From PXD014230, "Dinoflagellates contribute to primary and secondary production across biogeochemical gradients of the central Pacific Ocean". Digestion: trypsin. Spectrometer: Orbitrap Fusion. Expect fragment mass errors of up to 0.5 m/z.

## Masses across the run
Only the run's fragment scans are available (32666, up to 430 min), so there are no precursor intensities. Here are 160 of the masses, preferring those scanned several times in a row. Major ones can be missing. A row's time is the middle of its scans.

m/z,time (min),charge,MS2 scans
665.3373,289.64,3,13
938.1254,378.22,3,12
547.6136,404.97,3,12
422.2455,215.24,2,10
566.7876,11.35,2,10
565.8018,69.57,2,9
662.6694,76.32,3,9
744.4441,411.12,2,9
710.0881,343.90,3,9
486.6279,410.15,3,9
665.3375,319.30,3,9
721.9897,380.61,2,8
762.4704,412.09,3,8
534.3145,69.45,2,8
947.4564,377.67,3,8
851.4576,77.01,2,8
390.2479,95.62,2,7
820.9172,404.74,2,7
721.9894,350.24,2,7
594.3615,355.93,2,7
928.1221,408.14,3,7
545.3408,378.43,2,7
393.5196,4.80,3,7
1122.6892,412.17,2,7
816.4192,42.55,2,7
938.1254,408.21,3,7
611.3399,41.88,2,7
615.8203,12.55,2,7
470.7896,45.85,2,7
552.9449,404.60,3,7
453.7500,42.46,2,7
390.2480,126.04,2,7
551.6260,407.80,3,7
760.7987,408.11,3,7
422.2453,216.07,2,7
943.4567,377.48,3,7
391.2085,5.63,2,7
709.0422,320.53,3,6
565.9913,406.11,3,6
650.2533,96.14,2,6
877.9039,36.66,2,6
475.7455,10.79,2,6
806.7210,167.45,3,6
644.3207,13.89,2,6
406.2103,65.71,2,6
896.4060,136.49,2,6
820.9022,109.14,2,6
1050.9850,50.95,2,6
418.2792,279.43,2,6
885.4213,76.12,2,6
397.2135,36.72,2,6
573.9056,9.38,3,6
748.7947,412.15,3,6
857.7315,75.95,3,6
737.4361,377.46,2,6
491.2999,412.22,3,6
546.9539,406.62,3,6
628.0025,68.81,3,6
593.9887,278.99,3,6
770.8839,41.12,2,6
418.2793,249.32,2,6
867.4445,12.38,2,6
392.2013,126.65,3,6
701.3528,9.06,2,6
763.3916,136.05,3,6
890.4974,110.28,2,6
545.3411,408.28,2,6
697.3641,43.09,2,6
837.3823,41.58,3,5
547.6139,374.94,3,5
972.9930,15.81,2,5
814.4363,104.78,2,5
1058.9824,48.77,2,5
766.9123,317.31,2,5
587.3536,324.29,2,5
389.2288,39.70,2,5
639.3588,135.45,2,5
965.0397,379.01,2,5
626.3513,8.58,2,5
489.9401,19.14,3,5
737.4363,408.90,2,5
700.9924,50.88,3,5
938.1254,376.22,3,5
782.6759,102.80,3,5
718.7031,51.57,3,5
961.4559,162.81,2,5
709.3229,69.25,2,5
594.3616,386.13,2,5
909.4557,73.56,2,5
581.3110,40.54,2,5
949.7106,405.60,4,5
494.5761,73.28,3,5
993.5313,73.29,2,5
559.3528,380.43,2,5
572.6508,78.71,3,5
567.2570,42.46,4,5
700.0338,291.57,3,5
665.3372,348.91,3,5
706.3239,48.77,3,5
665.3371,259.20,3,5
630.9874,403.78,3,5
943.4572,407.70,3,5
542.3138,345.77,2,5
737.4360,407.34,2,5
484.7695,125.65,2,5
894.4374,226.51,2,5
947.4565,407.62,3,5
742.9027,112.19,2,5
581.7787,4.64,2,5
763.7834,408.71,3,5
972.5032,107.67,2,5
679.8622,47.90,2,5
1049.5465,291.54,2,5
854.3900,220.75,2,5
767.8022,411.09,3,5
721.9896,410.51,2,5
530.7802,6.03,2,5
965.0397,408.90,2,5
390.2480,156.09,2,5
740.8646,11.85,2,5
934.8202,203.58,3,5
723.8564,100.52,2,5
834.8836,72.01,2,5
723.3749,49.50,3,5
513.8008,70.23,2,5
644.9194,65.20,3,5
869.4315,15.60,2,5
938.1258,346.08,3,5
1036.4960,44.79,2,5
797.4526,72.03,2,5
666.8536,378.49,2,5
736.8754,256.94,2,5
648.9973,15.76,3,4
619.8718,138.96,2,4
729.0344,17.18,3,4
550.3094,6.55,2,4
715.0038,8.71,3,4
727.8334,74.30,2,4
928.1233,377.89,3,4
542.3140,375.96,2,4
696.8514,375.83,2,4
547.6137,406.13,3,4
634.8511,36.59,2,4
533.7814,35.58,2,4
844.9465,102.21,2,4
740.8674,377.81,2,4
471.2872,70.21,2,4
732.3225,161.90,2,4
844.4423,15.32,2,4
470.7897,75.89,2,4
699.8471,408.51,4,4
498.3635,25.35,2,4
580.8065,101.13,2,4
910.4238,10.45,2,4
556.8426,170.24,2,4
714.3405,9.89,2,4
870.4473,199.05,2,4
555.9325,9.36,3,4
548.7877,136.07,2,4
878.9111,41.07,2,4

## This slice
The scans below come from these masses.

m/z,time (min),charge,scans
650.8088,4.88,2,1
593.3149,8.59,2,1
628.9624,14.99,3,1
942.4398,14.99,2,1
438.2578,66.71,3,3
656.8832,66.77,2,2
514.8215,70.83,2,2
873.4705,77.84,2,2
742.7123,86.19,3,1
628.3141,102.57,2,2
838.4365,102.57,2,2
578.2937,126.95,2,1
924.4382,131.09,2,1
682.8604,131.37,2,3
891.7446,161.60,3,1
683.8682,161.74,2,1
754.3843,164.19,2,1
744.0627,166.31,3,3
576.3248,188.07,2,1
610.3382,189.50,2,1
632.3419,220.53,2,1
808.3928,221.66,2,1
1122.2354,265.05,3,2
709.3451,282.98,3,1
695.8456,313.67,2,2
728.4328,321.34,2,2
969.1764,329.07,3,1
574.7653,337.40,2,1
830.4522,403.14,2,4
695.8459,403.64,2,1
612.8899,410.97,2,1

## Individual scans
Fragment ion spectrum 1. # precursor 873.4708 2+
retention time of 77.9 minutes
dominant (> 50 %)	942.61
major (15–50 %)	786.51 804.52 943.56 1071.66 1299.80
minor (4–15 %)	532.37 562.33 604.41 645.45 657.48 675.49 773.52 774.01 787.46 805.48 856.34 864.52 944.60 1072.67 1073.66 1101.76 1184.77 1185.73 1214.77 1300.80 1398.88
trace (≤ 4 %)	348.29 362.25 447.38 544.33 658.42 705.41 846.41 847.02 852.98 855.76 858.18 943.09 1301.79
Sequences that fit: {"SVFLDLEPTVIDEIR": "good, 90%"}
Peak labels: {"532.37": "y4+", "645.45": "y5+ +I", "942.61": "y8+ +PTV", "1071.66": "y9+ +E", "1184.77": "y10+ +L", "1299.80": "y11+ +D", "447.38": "b4+", "562.33": "b5+ +D", "675.49": "b6+ +L", "804.52": "b7+ +E", "1101.76": "b10+ +PTV", "1214.77": "b11+ +I", "544.33": "b5-H2O+", "657.48": "b6-H2O+", "786.51": "b7-H2O+", "864.52": "precursor-H2O++", "787.46": "b7-H2O+ 13C", "805.48": "b7+ 13C", "1072.67": "y9+ 13C", "1185.73": "y10+ 13C", "1300.80": "y11+ 13C"}

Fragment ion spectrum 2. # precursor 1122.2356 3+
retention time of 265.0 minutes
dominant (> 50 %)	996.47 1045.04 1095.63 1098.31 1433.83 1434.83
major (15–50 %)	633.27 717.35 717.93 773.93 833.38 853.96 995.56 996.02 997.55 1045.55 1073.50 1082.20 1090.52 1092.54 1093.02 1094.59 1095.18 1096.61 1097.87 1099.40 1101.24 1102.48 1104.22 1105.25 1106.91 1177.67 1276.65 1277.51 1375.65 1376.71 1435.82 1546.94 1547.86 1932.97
Sequences that fit: {"LANYSDELAEAVVSNEILPQLVYSLSEQNR": "good, 90%"}
Peak labels: {"633.27": "y5+", "833.38": "y7+ +SL", "996.47": "y8+ +Y", "1095.63": "y9+ +V", "1433.83": "y12+ +PQL", "717.35": "y12++", "1546.94": "y13+ +L", "773.93": "y13++", "995.56": "y17++", "1045.04": "y18++ +V", "1094.59": "y19++ +V", "1177.67": "b11+", "1276.65": "b12+ +V", "1375.65": "b13+ +V", "997.55": "y8+ 13C", "1096.61": "y9+ 13C", "1277.51": "b12+ 13C", "1376.71": "b13+ 13C", "1434.83": "y12+ 13C"}

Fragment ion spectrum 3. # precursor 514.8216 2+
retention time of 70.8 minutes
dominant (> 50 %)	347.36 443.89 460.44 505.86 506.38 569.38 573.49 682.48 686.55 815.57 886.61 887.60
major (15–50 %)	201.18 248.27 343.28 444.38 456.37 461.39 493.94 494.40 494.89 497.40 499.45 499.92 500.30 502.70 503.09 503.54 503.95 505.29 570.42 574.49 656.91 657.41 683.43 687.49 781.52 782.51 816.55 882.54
Sequences that fit: {"AGVDLLIVTK": "firm, 99%"}
Peak labels: {"248.27": "y2+ +TK", "347.36": "y3+ +V", "460.44": "y4+ +I", "573.49": "y5+ +L", "686.55": "y6+ +L", "343.28": "b4+", "456.37": "b5+ +L", "569.38": "b6+ +L", "682.48": "b7+ +I", "781.52": "b8+ +V", "882.54": "b9+ +T", "505.86": "precursor-H2O++", "461.39": "y4+ 13C", "570.42": "b6+ 13C", "574.49": "y5+ 13C", "683.43": "b7+ 13C", "687.49": "y6+ 13C", "782.51": "b8+ 13C"}

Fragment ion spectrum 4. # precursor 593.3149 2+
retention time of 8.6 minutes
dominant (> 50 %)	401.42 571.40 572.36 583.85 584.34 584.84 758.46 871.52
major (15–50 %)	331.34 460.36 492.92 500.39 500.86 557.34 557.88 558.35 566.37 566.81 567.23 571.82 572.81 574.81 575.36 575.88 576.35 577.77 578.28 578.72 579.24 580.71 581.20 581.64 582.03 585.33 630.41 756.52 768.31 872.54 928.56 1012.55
Sequences that fit: {"GEAGDNAGLLLR": "firm, 99%"}
Peak labels: {"401.42": "y3+ +LLR", "571.40": "y5+ +GL", "756.52": "y7+ +NA", "871.52": "y8+ +D", "928.56": "y9+ +G", "500.39": "y10++ +A", "768.31": "b9-NH3+", "584.34": "precursor-H2O++", "872.54": "y8+ 13C"}

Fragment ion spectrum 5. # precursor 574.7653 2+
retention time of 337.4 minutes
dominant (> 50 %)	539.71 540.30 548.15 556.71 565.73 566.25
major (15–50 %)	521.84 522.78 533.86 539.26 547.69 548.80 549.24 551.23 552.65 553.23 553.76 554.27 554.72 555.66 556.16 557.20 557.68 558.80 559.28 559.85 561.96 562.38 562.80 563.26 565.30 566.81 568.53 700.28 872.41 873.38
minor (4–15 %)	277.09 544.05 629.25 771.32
Sequences that fit: {"YLTAAC(cam)M(ox)FR": "firm, 99%"}
Peak labels: {"629.25": "y4+", "700.28": "y5+ +A", "771.32": "y6+ +A", "872.41": "y7+ +T", "277.09": "b2+ +YL", "565.73": "precursor-H2O++", "873.38": "y7+ 13C"}

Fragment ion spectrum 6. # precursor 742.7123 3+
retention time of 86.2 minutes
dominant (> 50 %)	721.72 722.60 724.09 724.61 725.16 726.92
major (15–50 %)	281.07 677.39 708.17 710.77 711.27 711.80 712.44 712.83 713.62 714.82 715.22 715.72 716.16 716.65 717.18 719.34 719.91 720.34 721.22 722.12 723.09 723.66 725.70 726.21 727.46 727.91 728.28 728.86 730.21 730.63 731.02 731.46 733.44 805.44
Sequences that fit: {"SSITATLM(ox)LGNESVQSESARK isolated at M+1": "tentative, 50%", "something else": "tentative, 50%"}
Peak labels: {"677.39": "y6+", "805.44": "y7+ +Q", "713.62": "y20+++", "710.77": "b14++"}

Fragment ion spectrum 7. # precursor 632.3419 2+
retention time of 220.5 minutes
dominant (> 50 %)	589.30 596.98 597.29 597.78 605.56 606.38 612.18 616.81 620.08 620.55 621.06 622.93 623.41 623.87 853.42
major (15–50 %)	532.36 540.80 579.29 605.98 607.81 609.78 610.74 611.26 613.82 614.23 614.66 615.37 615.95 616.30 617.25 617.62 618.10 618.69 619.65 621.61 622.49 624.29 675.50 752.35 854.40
Sequences that fit: {"LALITYGPC(cam)AGK": "good, 90%"}
Peak labels: {"532.36": "y5+", "589.30": "y6+ +G", "752.35": "y7+ +Y", "853.42": "y8+ +T", "675.50": "b6+", "623.41": "precursor-H2O++", "854.40": "y8+ 13C"}

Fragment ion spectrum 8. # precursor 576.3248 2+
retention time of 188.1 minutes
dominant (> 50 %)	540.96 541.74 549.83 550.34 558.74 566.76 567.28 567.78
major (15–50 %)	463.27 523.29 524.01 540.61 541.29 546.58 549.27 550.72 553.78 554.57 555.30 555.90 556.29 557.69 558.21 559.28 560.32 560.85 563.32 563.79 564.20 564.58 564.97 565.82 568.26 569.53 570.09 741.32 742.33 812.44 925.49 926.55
Sequences that fit: {"ILIAGTSAYSR": "good, 90%"}
Peak labels: {"741.32": "y7+", "812.44": "y8+ +A", "925.49": "y9+ +I", "463.27": "y9++", "569.53": "b6+", "567.28": "precursor-H2O++", "742.33": "y7+ 13C", "926.55": "y9+ 13C"}

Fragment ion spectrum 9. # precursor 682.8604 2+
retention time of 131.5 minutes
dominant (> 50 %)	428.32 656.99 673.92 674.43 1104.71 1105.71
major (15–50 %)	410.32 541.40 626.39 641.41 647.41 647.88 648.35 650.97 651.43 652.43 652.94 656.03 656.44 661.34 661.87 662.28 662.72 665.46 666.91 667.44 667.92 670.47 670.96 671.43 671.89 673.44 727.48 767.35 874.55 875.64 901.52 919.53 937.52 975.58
Sequences that fit: {"IM(ox)ETFSVIPSPK": "firm, 99%"}
Peak labels: {"428.32": "y4+", "541.40": "y5+ +I", "727.48": "y7+ +SV", "874.55": "y8+ +F", "975.58": "y9+ +T", "1104.71": "y10+ +E", "626.39": "y11++ +M(ox)", "937.52": "b8+", "410.32": "y4-H2O+", "919.53": "b8-H2O+", "673.92": "precursor-H2O++", "875.64": "y8+ 13C", "1105.71": "y10+ 13C"}

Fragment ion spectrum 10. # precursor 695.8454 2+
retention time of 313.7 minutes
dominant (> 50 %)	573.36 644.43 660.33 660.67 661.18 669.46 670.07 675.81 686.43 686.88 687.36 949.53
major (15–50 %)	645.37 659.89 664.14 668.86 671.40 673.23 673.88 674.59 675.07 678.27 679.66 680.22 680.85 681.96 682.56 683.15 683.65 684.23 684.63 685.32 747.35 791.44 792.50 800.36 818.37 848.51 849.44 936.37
Sequences that fit: {"FFM(ox)TGFAPLTSR": "good, 90%"}
Peak labels: {"573.36": "y5+", "644.43": "y6+ +A", "791.44": "y7+ +F", "848.51": "y8+ +G", "949.53": "y9+ +T", "747.35": "b6+", "818.37": "b7+ +A", "686.88": "precursor-H2O++", "645.37": "y6+ 13C", "849.44": "y8+ 13C"}

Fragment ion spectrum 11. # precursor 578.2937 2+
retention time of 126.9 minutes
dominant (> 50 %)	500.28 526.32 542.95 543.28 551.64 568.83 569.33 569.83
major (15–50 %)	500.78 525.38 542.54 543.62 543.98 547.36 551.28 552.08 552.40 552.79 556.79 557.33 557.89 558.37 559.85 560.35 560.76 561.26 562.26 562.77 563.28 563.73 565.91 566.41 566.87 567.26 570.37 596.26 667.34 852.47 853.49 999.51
Sequences that fit: {"GVFGQATYGQK": "good, 90%"}
Peak labels: {"596.26": "y5+", "667.34": "y6+ +A", "852.47": "y8+ +GQ", "999.51": "y9+ +F", "500.28": "y9++", "560.35": "b6+", "569.33": "precursor-H2O++", "853.49": "y8+ 13C"}

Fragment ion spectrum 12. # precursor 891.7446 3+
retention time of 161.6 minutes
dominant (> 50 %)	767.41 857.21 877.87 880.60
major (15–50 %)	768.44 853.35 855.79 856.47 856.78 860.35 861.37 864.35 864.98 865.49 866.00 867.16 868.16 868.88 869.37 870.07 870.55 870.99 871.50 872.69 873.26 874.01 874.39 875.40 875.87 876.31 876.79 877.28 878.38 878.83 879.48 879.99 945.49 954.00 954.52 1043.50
Sequences that fit: {"AYHEQLSVAEITNSSFEPASM(ox)M(ox)AK": "tentative, 60%", "something else": "tentative, 40%"}
Peak labels: {"767.41": "y7+", "1043.50": "y9+ +FE", "954.00": "b17++", "768.44": "y7+ 13C"}

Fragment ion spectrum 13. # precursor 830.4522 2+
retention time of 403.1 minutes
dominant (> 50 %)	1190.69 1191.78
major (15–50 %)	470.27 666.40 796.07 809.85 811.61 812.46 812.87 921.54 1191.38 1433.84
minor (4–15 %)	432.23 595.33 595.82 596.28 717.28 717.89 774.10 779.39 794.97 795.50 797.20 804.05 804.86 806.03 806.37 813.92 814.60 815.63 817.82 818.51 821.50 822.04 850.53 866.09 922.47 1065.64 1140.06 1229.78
Sequences that fit: not identified

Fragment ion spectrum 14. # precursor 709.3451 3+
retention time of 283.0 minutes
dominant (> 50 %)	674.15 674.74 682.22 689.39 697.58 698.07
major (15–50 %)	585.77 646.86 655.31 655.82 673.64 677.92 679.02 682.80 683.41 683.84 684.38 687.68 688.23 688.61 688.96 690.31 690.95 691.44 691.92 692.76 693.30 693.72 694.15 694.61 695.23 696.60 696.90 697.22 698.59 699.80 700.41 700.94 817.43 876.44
Sequences that fit: {"FRPDNFVFGQTGAGNNWAK": "tentative, 50%", "something else": "tentative, 50%"}
Peak labels: {"689.39": "y6+", "817.43": "y8+ +GA", "876.44": "b7+", "655.31": "b11++", "690.31": "y6+ 13C"}

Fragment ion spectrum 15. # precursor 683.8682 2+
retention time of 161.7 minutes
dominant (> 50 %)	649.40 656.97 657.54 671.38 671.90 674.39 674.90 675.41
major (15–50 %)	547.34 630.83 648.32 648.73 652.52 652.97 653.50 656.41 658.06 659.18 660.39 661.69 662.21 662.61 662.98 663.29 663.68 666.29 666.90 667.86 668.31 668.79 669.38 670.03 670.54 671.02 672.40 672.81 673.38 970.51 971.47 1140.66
Sequences that fit: {"LLAVYM(ox)LPESSK": "good, 90%"}
Peak labels: {"547.34": "y5+", "660.39": "y6+ +L", "970.51": "y8+ +YM(ox)", "1140.66": "y10+ +AV", "674.90": "precursor-H2O++", "971.47": "y8+ 13C"}

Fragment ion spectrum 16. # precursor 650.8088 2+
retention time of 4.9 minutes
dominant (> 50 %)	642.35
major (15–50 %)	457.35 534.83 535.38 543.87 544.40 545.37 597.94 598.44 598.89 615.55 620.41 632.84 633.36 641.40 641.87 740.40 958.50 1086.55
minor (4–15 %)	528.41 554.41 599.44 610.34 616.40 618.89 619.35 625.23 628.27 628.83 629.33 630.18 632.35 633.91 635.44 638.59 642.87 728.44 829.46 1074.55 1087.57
Sequences that fit: {"TIQETEAAYM(ox)K": "firm, 99%"}
Peak labels: {"457.35": "y3+ +YM(ox)K", "528.41": "y4+ +A", "728.44": "y6+ +EA", "829.46": "y7+ +T", "958.50": "y8+ +E", "1086.55": "y9+ +Q", "543.87": "y9++", "641.87": "precursor-H2O++", "1087.57": "y9+ 13C"}

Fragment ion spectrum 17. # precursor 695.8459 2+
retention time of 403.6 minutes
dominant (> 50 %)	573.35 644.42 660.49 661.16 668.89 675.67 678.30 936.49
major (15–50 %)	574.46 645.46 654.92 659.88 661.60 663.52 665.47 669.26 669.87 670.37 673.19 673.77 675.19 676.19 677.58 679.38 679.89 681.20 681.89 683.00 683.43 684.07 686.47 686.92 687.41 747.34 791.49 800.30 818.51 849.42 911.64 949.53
The same precursor as scan 10, but 90 min later. The peaks in common include scan 10's b6+, b7+, y5+, y6+, y7+ and y9+.
Sequences that fit: {"FFM(ox)TGFAPLTSR": "fair, 70%", "something else": "speculative, 30%"}
Peak labels: {"573.35": "y5+", "644.42": "y6+ +A", "791.49": "y7+ +F", "949.53": "y9+ +TG", "747.34": "b6+", "818.51": "b7+ +A", "686.92": "precursor-H2O++", "574.46": "y5+ 13C", "645.46": "y6+ 13C"}

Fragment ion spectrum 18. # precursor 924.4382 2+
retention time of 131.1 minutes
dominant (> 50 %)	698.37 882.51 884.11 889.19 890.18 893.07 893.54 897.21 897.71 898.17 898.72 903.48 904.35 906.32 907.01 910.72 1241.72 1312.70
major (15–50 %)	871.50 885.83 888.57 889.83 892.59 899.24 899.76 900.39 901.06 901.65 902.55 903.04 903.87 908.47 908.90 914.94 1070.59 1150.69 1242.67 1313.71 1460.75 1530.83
Sequences that fit: {"M(ox)AVAFAGNSTAIQEM(ox)FK": "fair, 70%", "MAVSFAGNSTAIQEM(ox)FK": "speculative, 20%"}
Peak labels under the best match: {"698.37": "y5+", "882.51": "y7+ +AI", "1070.59": "y9+ +ST", "1241.72": "y11+ +GN", "1312.70": "y12+ +A", "1530.83": "y14+ +AF", "1150.69": "b12+", "1242.67": "y11+ 13C", "1313.71": "y12+ 13C"}

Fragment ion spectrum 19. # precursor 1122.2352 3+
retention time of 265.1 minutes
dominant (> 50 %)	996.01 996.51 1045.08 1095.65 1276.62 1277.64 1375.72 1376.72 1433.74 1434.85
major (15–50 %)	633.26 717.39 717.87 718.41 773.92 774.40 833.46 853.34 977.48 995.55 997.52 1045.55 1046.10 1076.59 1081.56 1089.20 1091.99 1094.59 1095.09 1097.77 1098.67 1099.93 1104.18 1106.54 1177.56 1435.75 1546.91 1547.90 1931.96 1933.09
Same precursor as scan 2 and at about the same time. The peaks in common include that scan's y9+, y12+, y12++, y13+, y13++, y17++, y18++ and y19++.
Sequences that fit: {"LANYSDELAEAVVSNEILPQLVYSLSEQNR": "good, 90%"}
Peak labels: {"633.26": "y5+", "833.46": "y7+ +SL", "996.51": "y8+ +Y", "1095.65": "y9+ +V", "1433.74": "y12+ +PQL", "717.39": "y12++", "1546.91": "y13+ +L", "773.92": "y13++", "996.01": "y17++", "1045.08": "y18++ +V", "1094.59": "y19++ +V", "977.48": "b9+", "1106.54": "b10+ +E", "1177.56": "b11+ +A", "1276.62": "b12+ +V", "1375.72": "b13+ +V", "853.34": "b16++ +SNE", "1931.96": "b18+ +IL", "997.52": "y8+ 13C", "1277.64": "b12+ 13C", "1376.72": "b13+ 13C", "1434.85": "y12+ 13C", "1547.90": "y13+ 13C", "1933.09": "b18+ 13C"}

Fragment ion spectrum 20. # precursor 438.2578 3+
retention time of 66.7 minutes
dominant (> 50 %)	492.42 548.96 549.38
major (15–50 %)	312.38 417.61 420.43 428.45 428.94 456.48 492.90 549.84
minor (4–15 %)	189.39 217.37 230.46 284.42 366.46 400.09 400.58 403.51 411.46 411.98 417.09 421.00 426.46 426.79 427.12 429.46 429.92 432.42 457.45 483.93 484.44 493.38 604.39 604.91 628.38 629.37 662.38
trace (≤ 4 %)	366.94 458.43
Sequences that fit: {"ESIQGITKPAIR": "firm, 99%"}
Peak labels: {"456.48": "y4+", "400.09": "y7++ +ITK", "428.45": "y8++ +G", "492.42": "y9++ +Q", "548.96": "y10++ +I", "217.37": "b2+ +ES", "628.38": "b6+", "312.38": "b3-H2O+", "457.45": "y4+ 13C", "629.37": "b6+ 13C"}

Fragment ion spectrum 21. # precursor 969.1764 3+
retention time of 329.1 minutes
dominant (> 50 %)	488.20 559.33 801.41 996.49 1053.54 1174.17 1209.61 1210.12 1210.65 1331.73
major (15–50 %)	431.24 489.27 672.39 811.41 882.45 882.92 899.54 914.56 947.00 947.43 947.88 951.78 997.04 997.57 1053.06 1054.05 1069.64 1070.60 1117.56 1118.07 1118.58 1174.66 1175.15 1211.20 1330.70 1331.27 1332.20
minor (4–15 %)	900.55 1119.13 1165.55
Sequences that fit: {"VGAGAPVYLAAVM(ox)EYLAAEVLELAGNAAR": "good, 90%"}
Peak labels: {"431.24": "y4+", "488.20": "y5+ +G", "559.33": "y6+ +A", "672.39": "y7+ +L", "801.41": "y8+ +E", "914.56": "y9+ +L", "899.54": "b10+", "1069.64": "b12+ +AV", "811.41": "b16++", "882.45": "b18++ +AA", "947.00": "b19++ +E", "996.49": "b20++ +V", "1053.54": "b21++ +L", "1117.56": "b22++ +E", "1174.17": "b23++ +L", "1210.12": "b24++ +A", "1330.70": "b27++ +GNA", "489.27": "y5+ 13C", "900.55": "b10+ 13C", "1070.60": "b12+ 13C"}

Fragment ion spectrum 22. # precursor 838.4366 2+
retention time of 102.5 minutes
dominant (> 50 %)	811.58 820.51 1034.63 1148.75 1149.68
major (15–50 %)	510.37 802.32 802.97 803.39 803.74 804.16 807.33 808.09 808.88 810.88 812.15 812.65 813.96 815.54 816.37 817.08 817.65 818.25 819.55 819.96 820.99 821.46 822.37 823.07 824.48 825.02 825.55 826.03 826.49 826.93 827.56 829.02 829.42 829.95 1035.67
Sequences that fit: {"NQATINPSQTLFDVK": "tentative, 60%", "something else": "tentative, 40%"}
Peak labels: {"1034.63": "y9+", "1148.75": "y10+ +N", "510.37": "b5-H2O+", "829.42": "precursor-H2O++", "1035.67": "y9+ 13C", "1149.68": "y10+ 13C"}

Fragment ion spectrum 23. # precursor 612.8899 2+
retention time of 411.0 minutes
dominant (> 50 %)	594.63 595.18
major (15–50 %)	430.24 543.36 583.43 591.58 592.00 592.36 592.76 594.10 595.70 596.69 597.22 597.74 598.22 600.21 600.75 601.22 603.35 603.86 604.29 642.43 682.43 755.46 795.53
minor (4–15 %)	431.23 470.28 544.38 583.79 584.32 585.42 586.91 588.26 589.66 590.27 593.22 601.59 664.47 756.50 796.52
Sequences that fit: {"VGLSLLVLPWK": "good, 90%"}
Peak labels: {"430.24": "y3+ +PWK", "543.36": "y4+ +L", "642.43": "y5+ +V", "755.46": "y6+ +L", "470.28": "b5+", "583.43": "b6+ +L", "682.43": "b7+ +V", "795.53": "b8+ +L", "664.47": "b7-H2O+", "603.86": "precursor-H2O++", "431.23": "y3+ 13C", "544.38": "y4+ 13C", "756.50": "y6+ 13C", "796.52": "b8+ 13C"}

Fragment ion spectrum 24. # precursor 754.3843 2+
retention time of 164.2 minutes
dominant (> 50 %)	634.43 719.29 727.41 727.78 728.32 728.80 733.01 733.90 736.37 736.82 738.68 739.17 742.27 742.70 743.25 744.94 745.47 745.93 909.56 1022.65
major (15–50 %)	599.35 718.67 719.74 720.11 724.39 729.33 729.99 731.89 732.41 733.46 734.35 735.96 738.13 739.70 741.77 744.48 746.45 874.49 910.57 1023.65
Sequences that fit: {"C(cam)PEVLFQPSFVGK": "good, 90%"}
Peak labels: {"634.43": "y6+", "909.56": "y8+ +FQ", "1022.65": "y9+ +L", "599.35": "b5+", "874.49": "b7+ +FQ", "745.47": "precursor-H2O++", "910.57": "y8+ 13C", "1023.65": "y9+ 13C"}

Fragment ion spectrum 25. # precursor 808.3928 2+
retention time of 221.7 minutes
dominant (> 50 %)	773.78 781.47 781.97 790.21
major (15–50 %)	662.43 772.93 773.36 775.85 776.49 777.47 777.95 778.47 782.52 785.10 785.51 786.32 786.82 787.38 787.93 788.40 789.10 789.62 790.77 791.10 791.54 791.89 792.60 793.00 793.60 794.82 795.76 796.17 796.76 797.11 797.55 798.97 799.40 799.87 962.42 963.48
Sequences that fit: {"LYETFWNSQSNVK": "good, 90%"}
Peak labels: {"662.43": "y6+", "776.49": "y7+ +N", "962.42": "y8+ +W", "799.40": "precursor-H2O++"}

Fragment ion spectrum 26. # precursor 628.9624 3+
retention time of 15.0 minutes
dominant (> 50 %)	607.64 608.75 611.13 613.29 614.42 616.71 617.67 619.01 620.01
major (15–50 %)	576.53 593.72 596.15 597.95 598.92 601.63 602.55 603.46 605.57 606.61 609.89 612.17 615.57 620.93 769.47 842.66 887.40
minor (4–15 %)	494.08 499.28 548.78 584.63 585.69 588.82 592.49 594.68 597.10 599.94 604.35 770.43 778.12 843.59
Sequences that fit: {"SLETELDVVEGM(ox)QFDR isolated at M+1": "speculative, 35%", "something else": "fair, 65%"}
Peak labels: {"769.47": "y6+", "499.28": "y8++ +VE", "548.78": "y9++ +V", "606.61": "y10++ +D", "778.12": "y13++ +TEL", "842.66": "y14++ +E", "887.40": "b8+", "494.08": "b9++ +V"}

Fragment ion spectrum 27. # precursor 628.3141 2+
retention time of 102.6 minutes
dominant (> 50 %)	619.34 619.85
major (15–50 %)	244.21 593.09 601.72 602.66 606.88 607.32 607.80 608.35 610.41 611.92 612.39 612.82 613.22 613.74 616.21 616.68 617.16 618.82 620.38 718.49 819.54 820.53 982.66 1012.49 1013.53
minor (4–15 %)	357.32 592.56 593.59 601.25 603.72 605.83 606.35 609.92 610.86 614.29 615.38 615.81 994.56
Sequences that fit: {"GSEYTVDFLPK": "firm, 99%"}
Peak labels: {"244.21": "y2+ +PK", "357.32": "y3+ +L", "718.49": "y6+ +VDF", "819.54": "y7+ +T", "982.66": "y8+ +Y", "1012.49": "b9+", "994.56": "b9-H2O+", "618.82": "precursor-H2O++", "820.53": "y7+ 13C", "1013.53": "b9+ 13C"}

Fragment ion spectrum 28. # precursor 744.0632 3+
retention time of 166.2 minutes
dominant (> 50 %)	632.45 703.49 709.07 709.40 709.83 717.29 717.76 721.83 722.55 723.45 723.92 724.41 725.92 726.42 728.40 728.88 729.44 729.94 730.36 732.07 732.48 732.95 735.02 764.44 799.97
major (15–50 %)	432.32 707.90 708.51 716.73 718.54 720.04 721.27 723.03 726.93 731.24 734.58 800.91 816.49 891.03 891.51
Sequences that fit: {"IPSAVGYQPTLATDLASLQER": "tentative, 60%", "something else": "tentative, 40%"}
Peak labels: {"432.32": "y3+ +QER", "632.45": "y5+ +SL", "703.49": "y6+ +A", "764.44": "b15++", "799.97": "b16++ +A", "707.90": "y13++ or b14++", "816.49": "y7+ or b8+"}

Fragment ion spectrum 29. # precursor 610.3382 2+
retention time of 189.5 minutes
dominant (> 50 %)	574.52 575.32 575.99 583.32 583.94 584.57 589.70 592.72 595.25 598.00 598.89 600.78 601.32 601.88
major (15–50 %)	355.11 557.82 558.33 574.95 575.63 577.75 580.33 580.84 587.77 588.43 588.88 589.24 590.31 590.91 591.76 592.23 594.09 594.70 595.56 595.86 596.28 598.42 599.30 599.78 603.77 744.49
Sequences that fit: none found

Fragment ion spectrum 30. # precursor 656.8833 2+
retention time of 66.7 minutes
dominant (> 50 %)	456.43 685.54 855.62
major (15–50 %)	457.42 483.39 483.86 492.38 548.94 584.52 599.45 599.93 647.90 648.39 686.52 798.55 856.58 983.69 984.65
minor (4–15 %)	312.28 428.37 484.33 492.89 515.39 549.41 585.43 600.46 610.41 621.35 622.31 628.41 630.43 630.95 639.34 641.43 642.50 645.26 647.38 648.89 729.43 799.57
The same neutral mass as scan 20, at another charge and at about the same time. Recurring here: scan 20's b6+, y4+, y8++, y9++ and y10++.
Sequences that fit: {"ESIQGITKPAIR": "firm, 99%"}
Peak labels: {"456.43": "y4+", "584.52": "y5+ +K", "685.54": "y6+ +T", "798.55": "y7+ +I", "855.62": "y8+ +G", "428.37": "y8++", "983.69": "y9+ +Q", "492.38": "y9++", "548.94": "y10++ +I", "515.39": "b5+", "628.41": "b6+ +I", "729.43": "b7+ +T", "312.28": "b3-H2O+", "610.41": "b6-H2O+", "647.90": "precursor-H2O++", "457.42": "y4+ 13C", "585.43": "y5+ 13C", "686.52": "y6+ 13C", "799.57": "y7+ 13C", "856.58": "y8+ 13C", "984.65": "y9+ 13C"}

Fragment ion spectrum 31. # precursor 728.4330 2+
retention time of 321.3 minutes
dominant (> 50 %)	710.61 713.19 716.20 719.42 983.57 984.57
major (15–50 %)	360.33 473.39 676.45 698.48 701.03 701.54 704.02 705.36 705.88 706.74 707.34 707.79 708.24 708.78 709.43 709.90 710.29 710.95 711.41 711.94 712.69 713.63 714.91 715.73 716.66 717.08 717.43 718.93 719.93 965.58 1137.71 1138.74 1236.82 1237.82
Sequences that fit: {"LVFIPINNIIVGGS": "good, 90%"}
Peak labels: {"983.57": "y10+", "360.33": "b3+ +LVF", "473.39": "b4+ +I", "1137.71": "b10+", "1236.82": "b11+ +V", "965.58": "y10-H2O+", "719.42": "precursor-H2O++", "984.57": "y10+ 13C", "1138.74": "b10+ 13C"}

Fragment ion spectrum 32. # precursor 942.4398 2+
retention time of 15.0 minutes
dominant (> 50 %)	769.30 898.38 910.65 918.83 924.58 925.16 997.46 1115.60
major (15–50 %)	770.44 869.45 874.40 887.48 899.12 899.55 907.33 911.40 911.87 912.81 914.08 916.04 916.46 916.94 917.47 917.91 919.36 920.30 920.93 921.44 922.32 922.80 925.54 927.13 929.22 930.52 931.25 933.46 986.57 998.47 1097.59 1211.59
Sequences that fit: {"SLETELDVVEGM(ox)QFDR": "good, 90%"}
Peak labels: {"769.30": "y6+", "898.38": "y7+ +E", "997.46": "y8+ +V", "1211.59": "y10+ +DV", "899.12": "y15++", "887.48": "b8+", "986.57": "b9+ +V", "1115.60": "b10+ +E", "869.45": "b8-H2O+", "933.46": "precursor-H2O++", "770.44": "y6+ 13C", "998.47": "y8+ 13C"}

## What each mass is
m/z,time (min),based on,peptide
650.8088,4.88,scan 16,TIQETEAAYM(ox)K
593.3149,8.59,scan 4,GEAGDNAGLLLR
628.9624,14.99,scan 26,SLETELDVVEGM(ox)QFDR isolated at M+1 (only a guess)
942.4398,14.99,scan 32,SLETELDVVEGM(ox)QFDR
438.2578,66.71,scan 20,ESIQGITKPAIR
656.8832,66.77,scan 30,ESIQGITKPAIR
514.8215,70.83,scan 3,AGVDLLIVTK
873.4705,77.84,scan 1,SVFLDLEPTVIDEIR
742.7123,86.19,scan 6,SSITATLM(ox)LGNESVQSESARK isolated at M+1 (uncertain)
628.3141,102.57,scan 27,GSEYTVDFLPK
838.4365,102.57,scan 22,NQATINPSQTLFDVK (uncertain)
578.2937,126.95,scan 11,GVFGQATYGQK
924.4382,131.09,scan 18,M(ox)AVAFAGNSTAIQEM(ox)FK (uncertain)
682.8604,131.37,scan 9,IM(ox)ETFSVIPSPK
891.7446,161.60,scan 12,AYHEQLSVAEITNSSFEPASM(ox)M(ox)AK (uncertain)
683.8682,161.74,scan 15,LLAVYM(ox)LPESSK
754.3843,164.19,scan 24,C(cam)PEVLFQPSFVGK
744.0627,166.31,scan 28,IPSAVGYQPTLATDLASLQER (uncertain)
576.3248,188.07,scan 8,ILIAGTSAYSR
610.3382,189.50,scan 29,unlabelled
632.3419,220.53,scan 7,LALITYGPC(cam)AGK
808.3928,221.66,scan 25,LYETFWNSQSNVK
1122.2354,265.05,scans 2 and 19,LANYSDELAEAVVSNEILPQLVYSLSEQNR
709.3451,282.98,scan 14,FRPDNFVFGQTGAGNNWAK (uncertain)
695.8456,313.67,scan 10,FFM(ox)TGFAPLTSR
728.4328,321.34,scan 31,LVFIPINNIIVGGS
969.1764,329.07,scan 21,VGAGAPVYLAAVM(ox)EYLAAEVLELAGNAAR
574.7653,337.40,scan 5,YLTAAC(cam)M(ox)FR
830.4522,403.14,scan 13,unlabelled
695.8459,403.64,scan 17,FFM(ox)TGFAPLTSR (uncertain)
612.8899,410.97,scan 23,VGLSLLVLPWK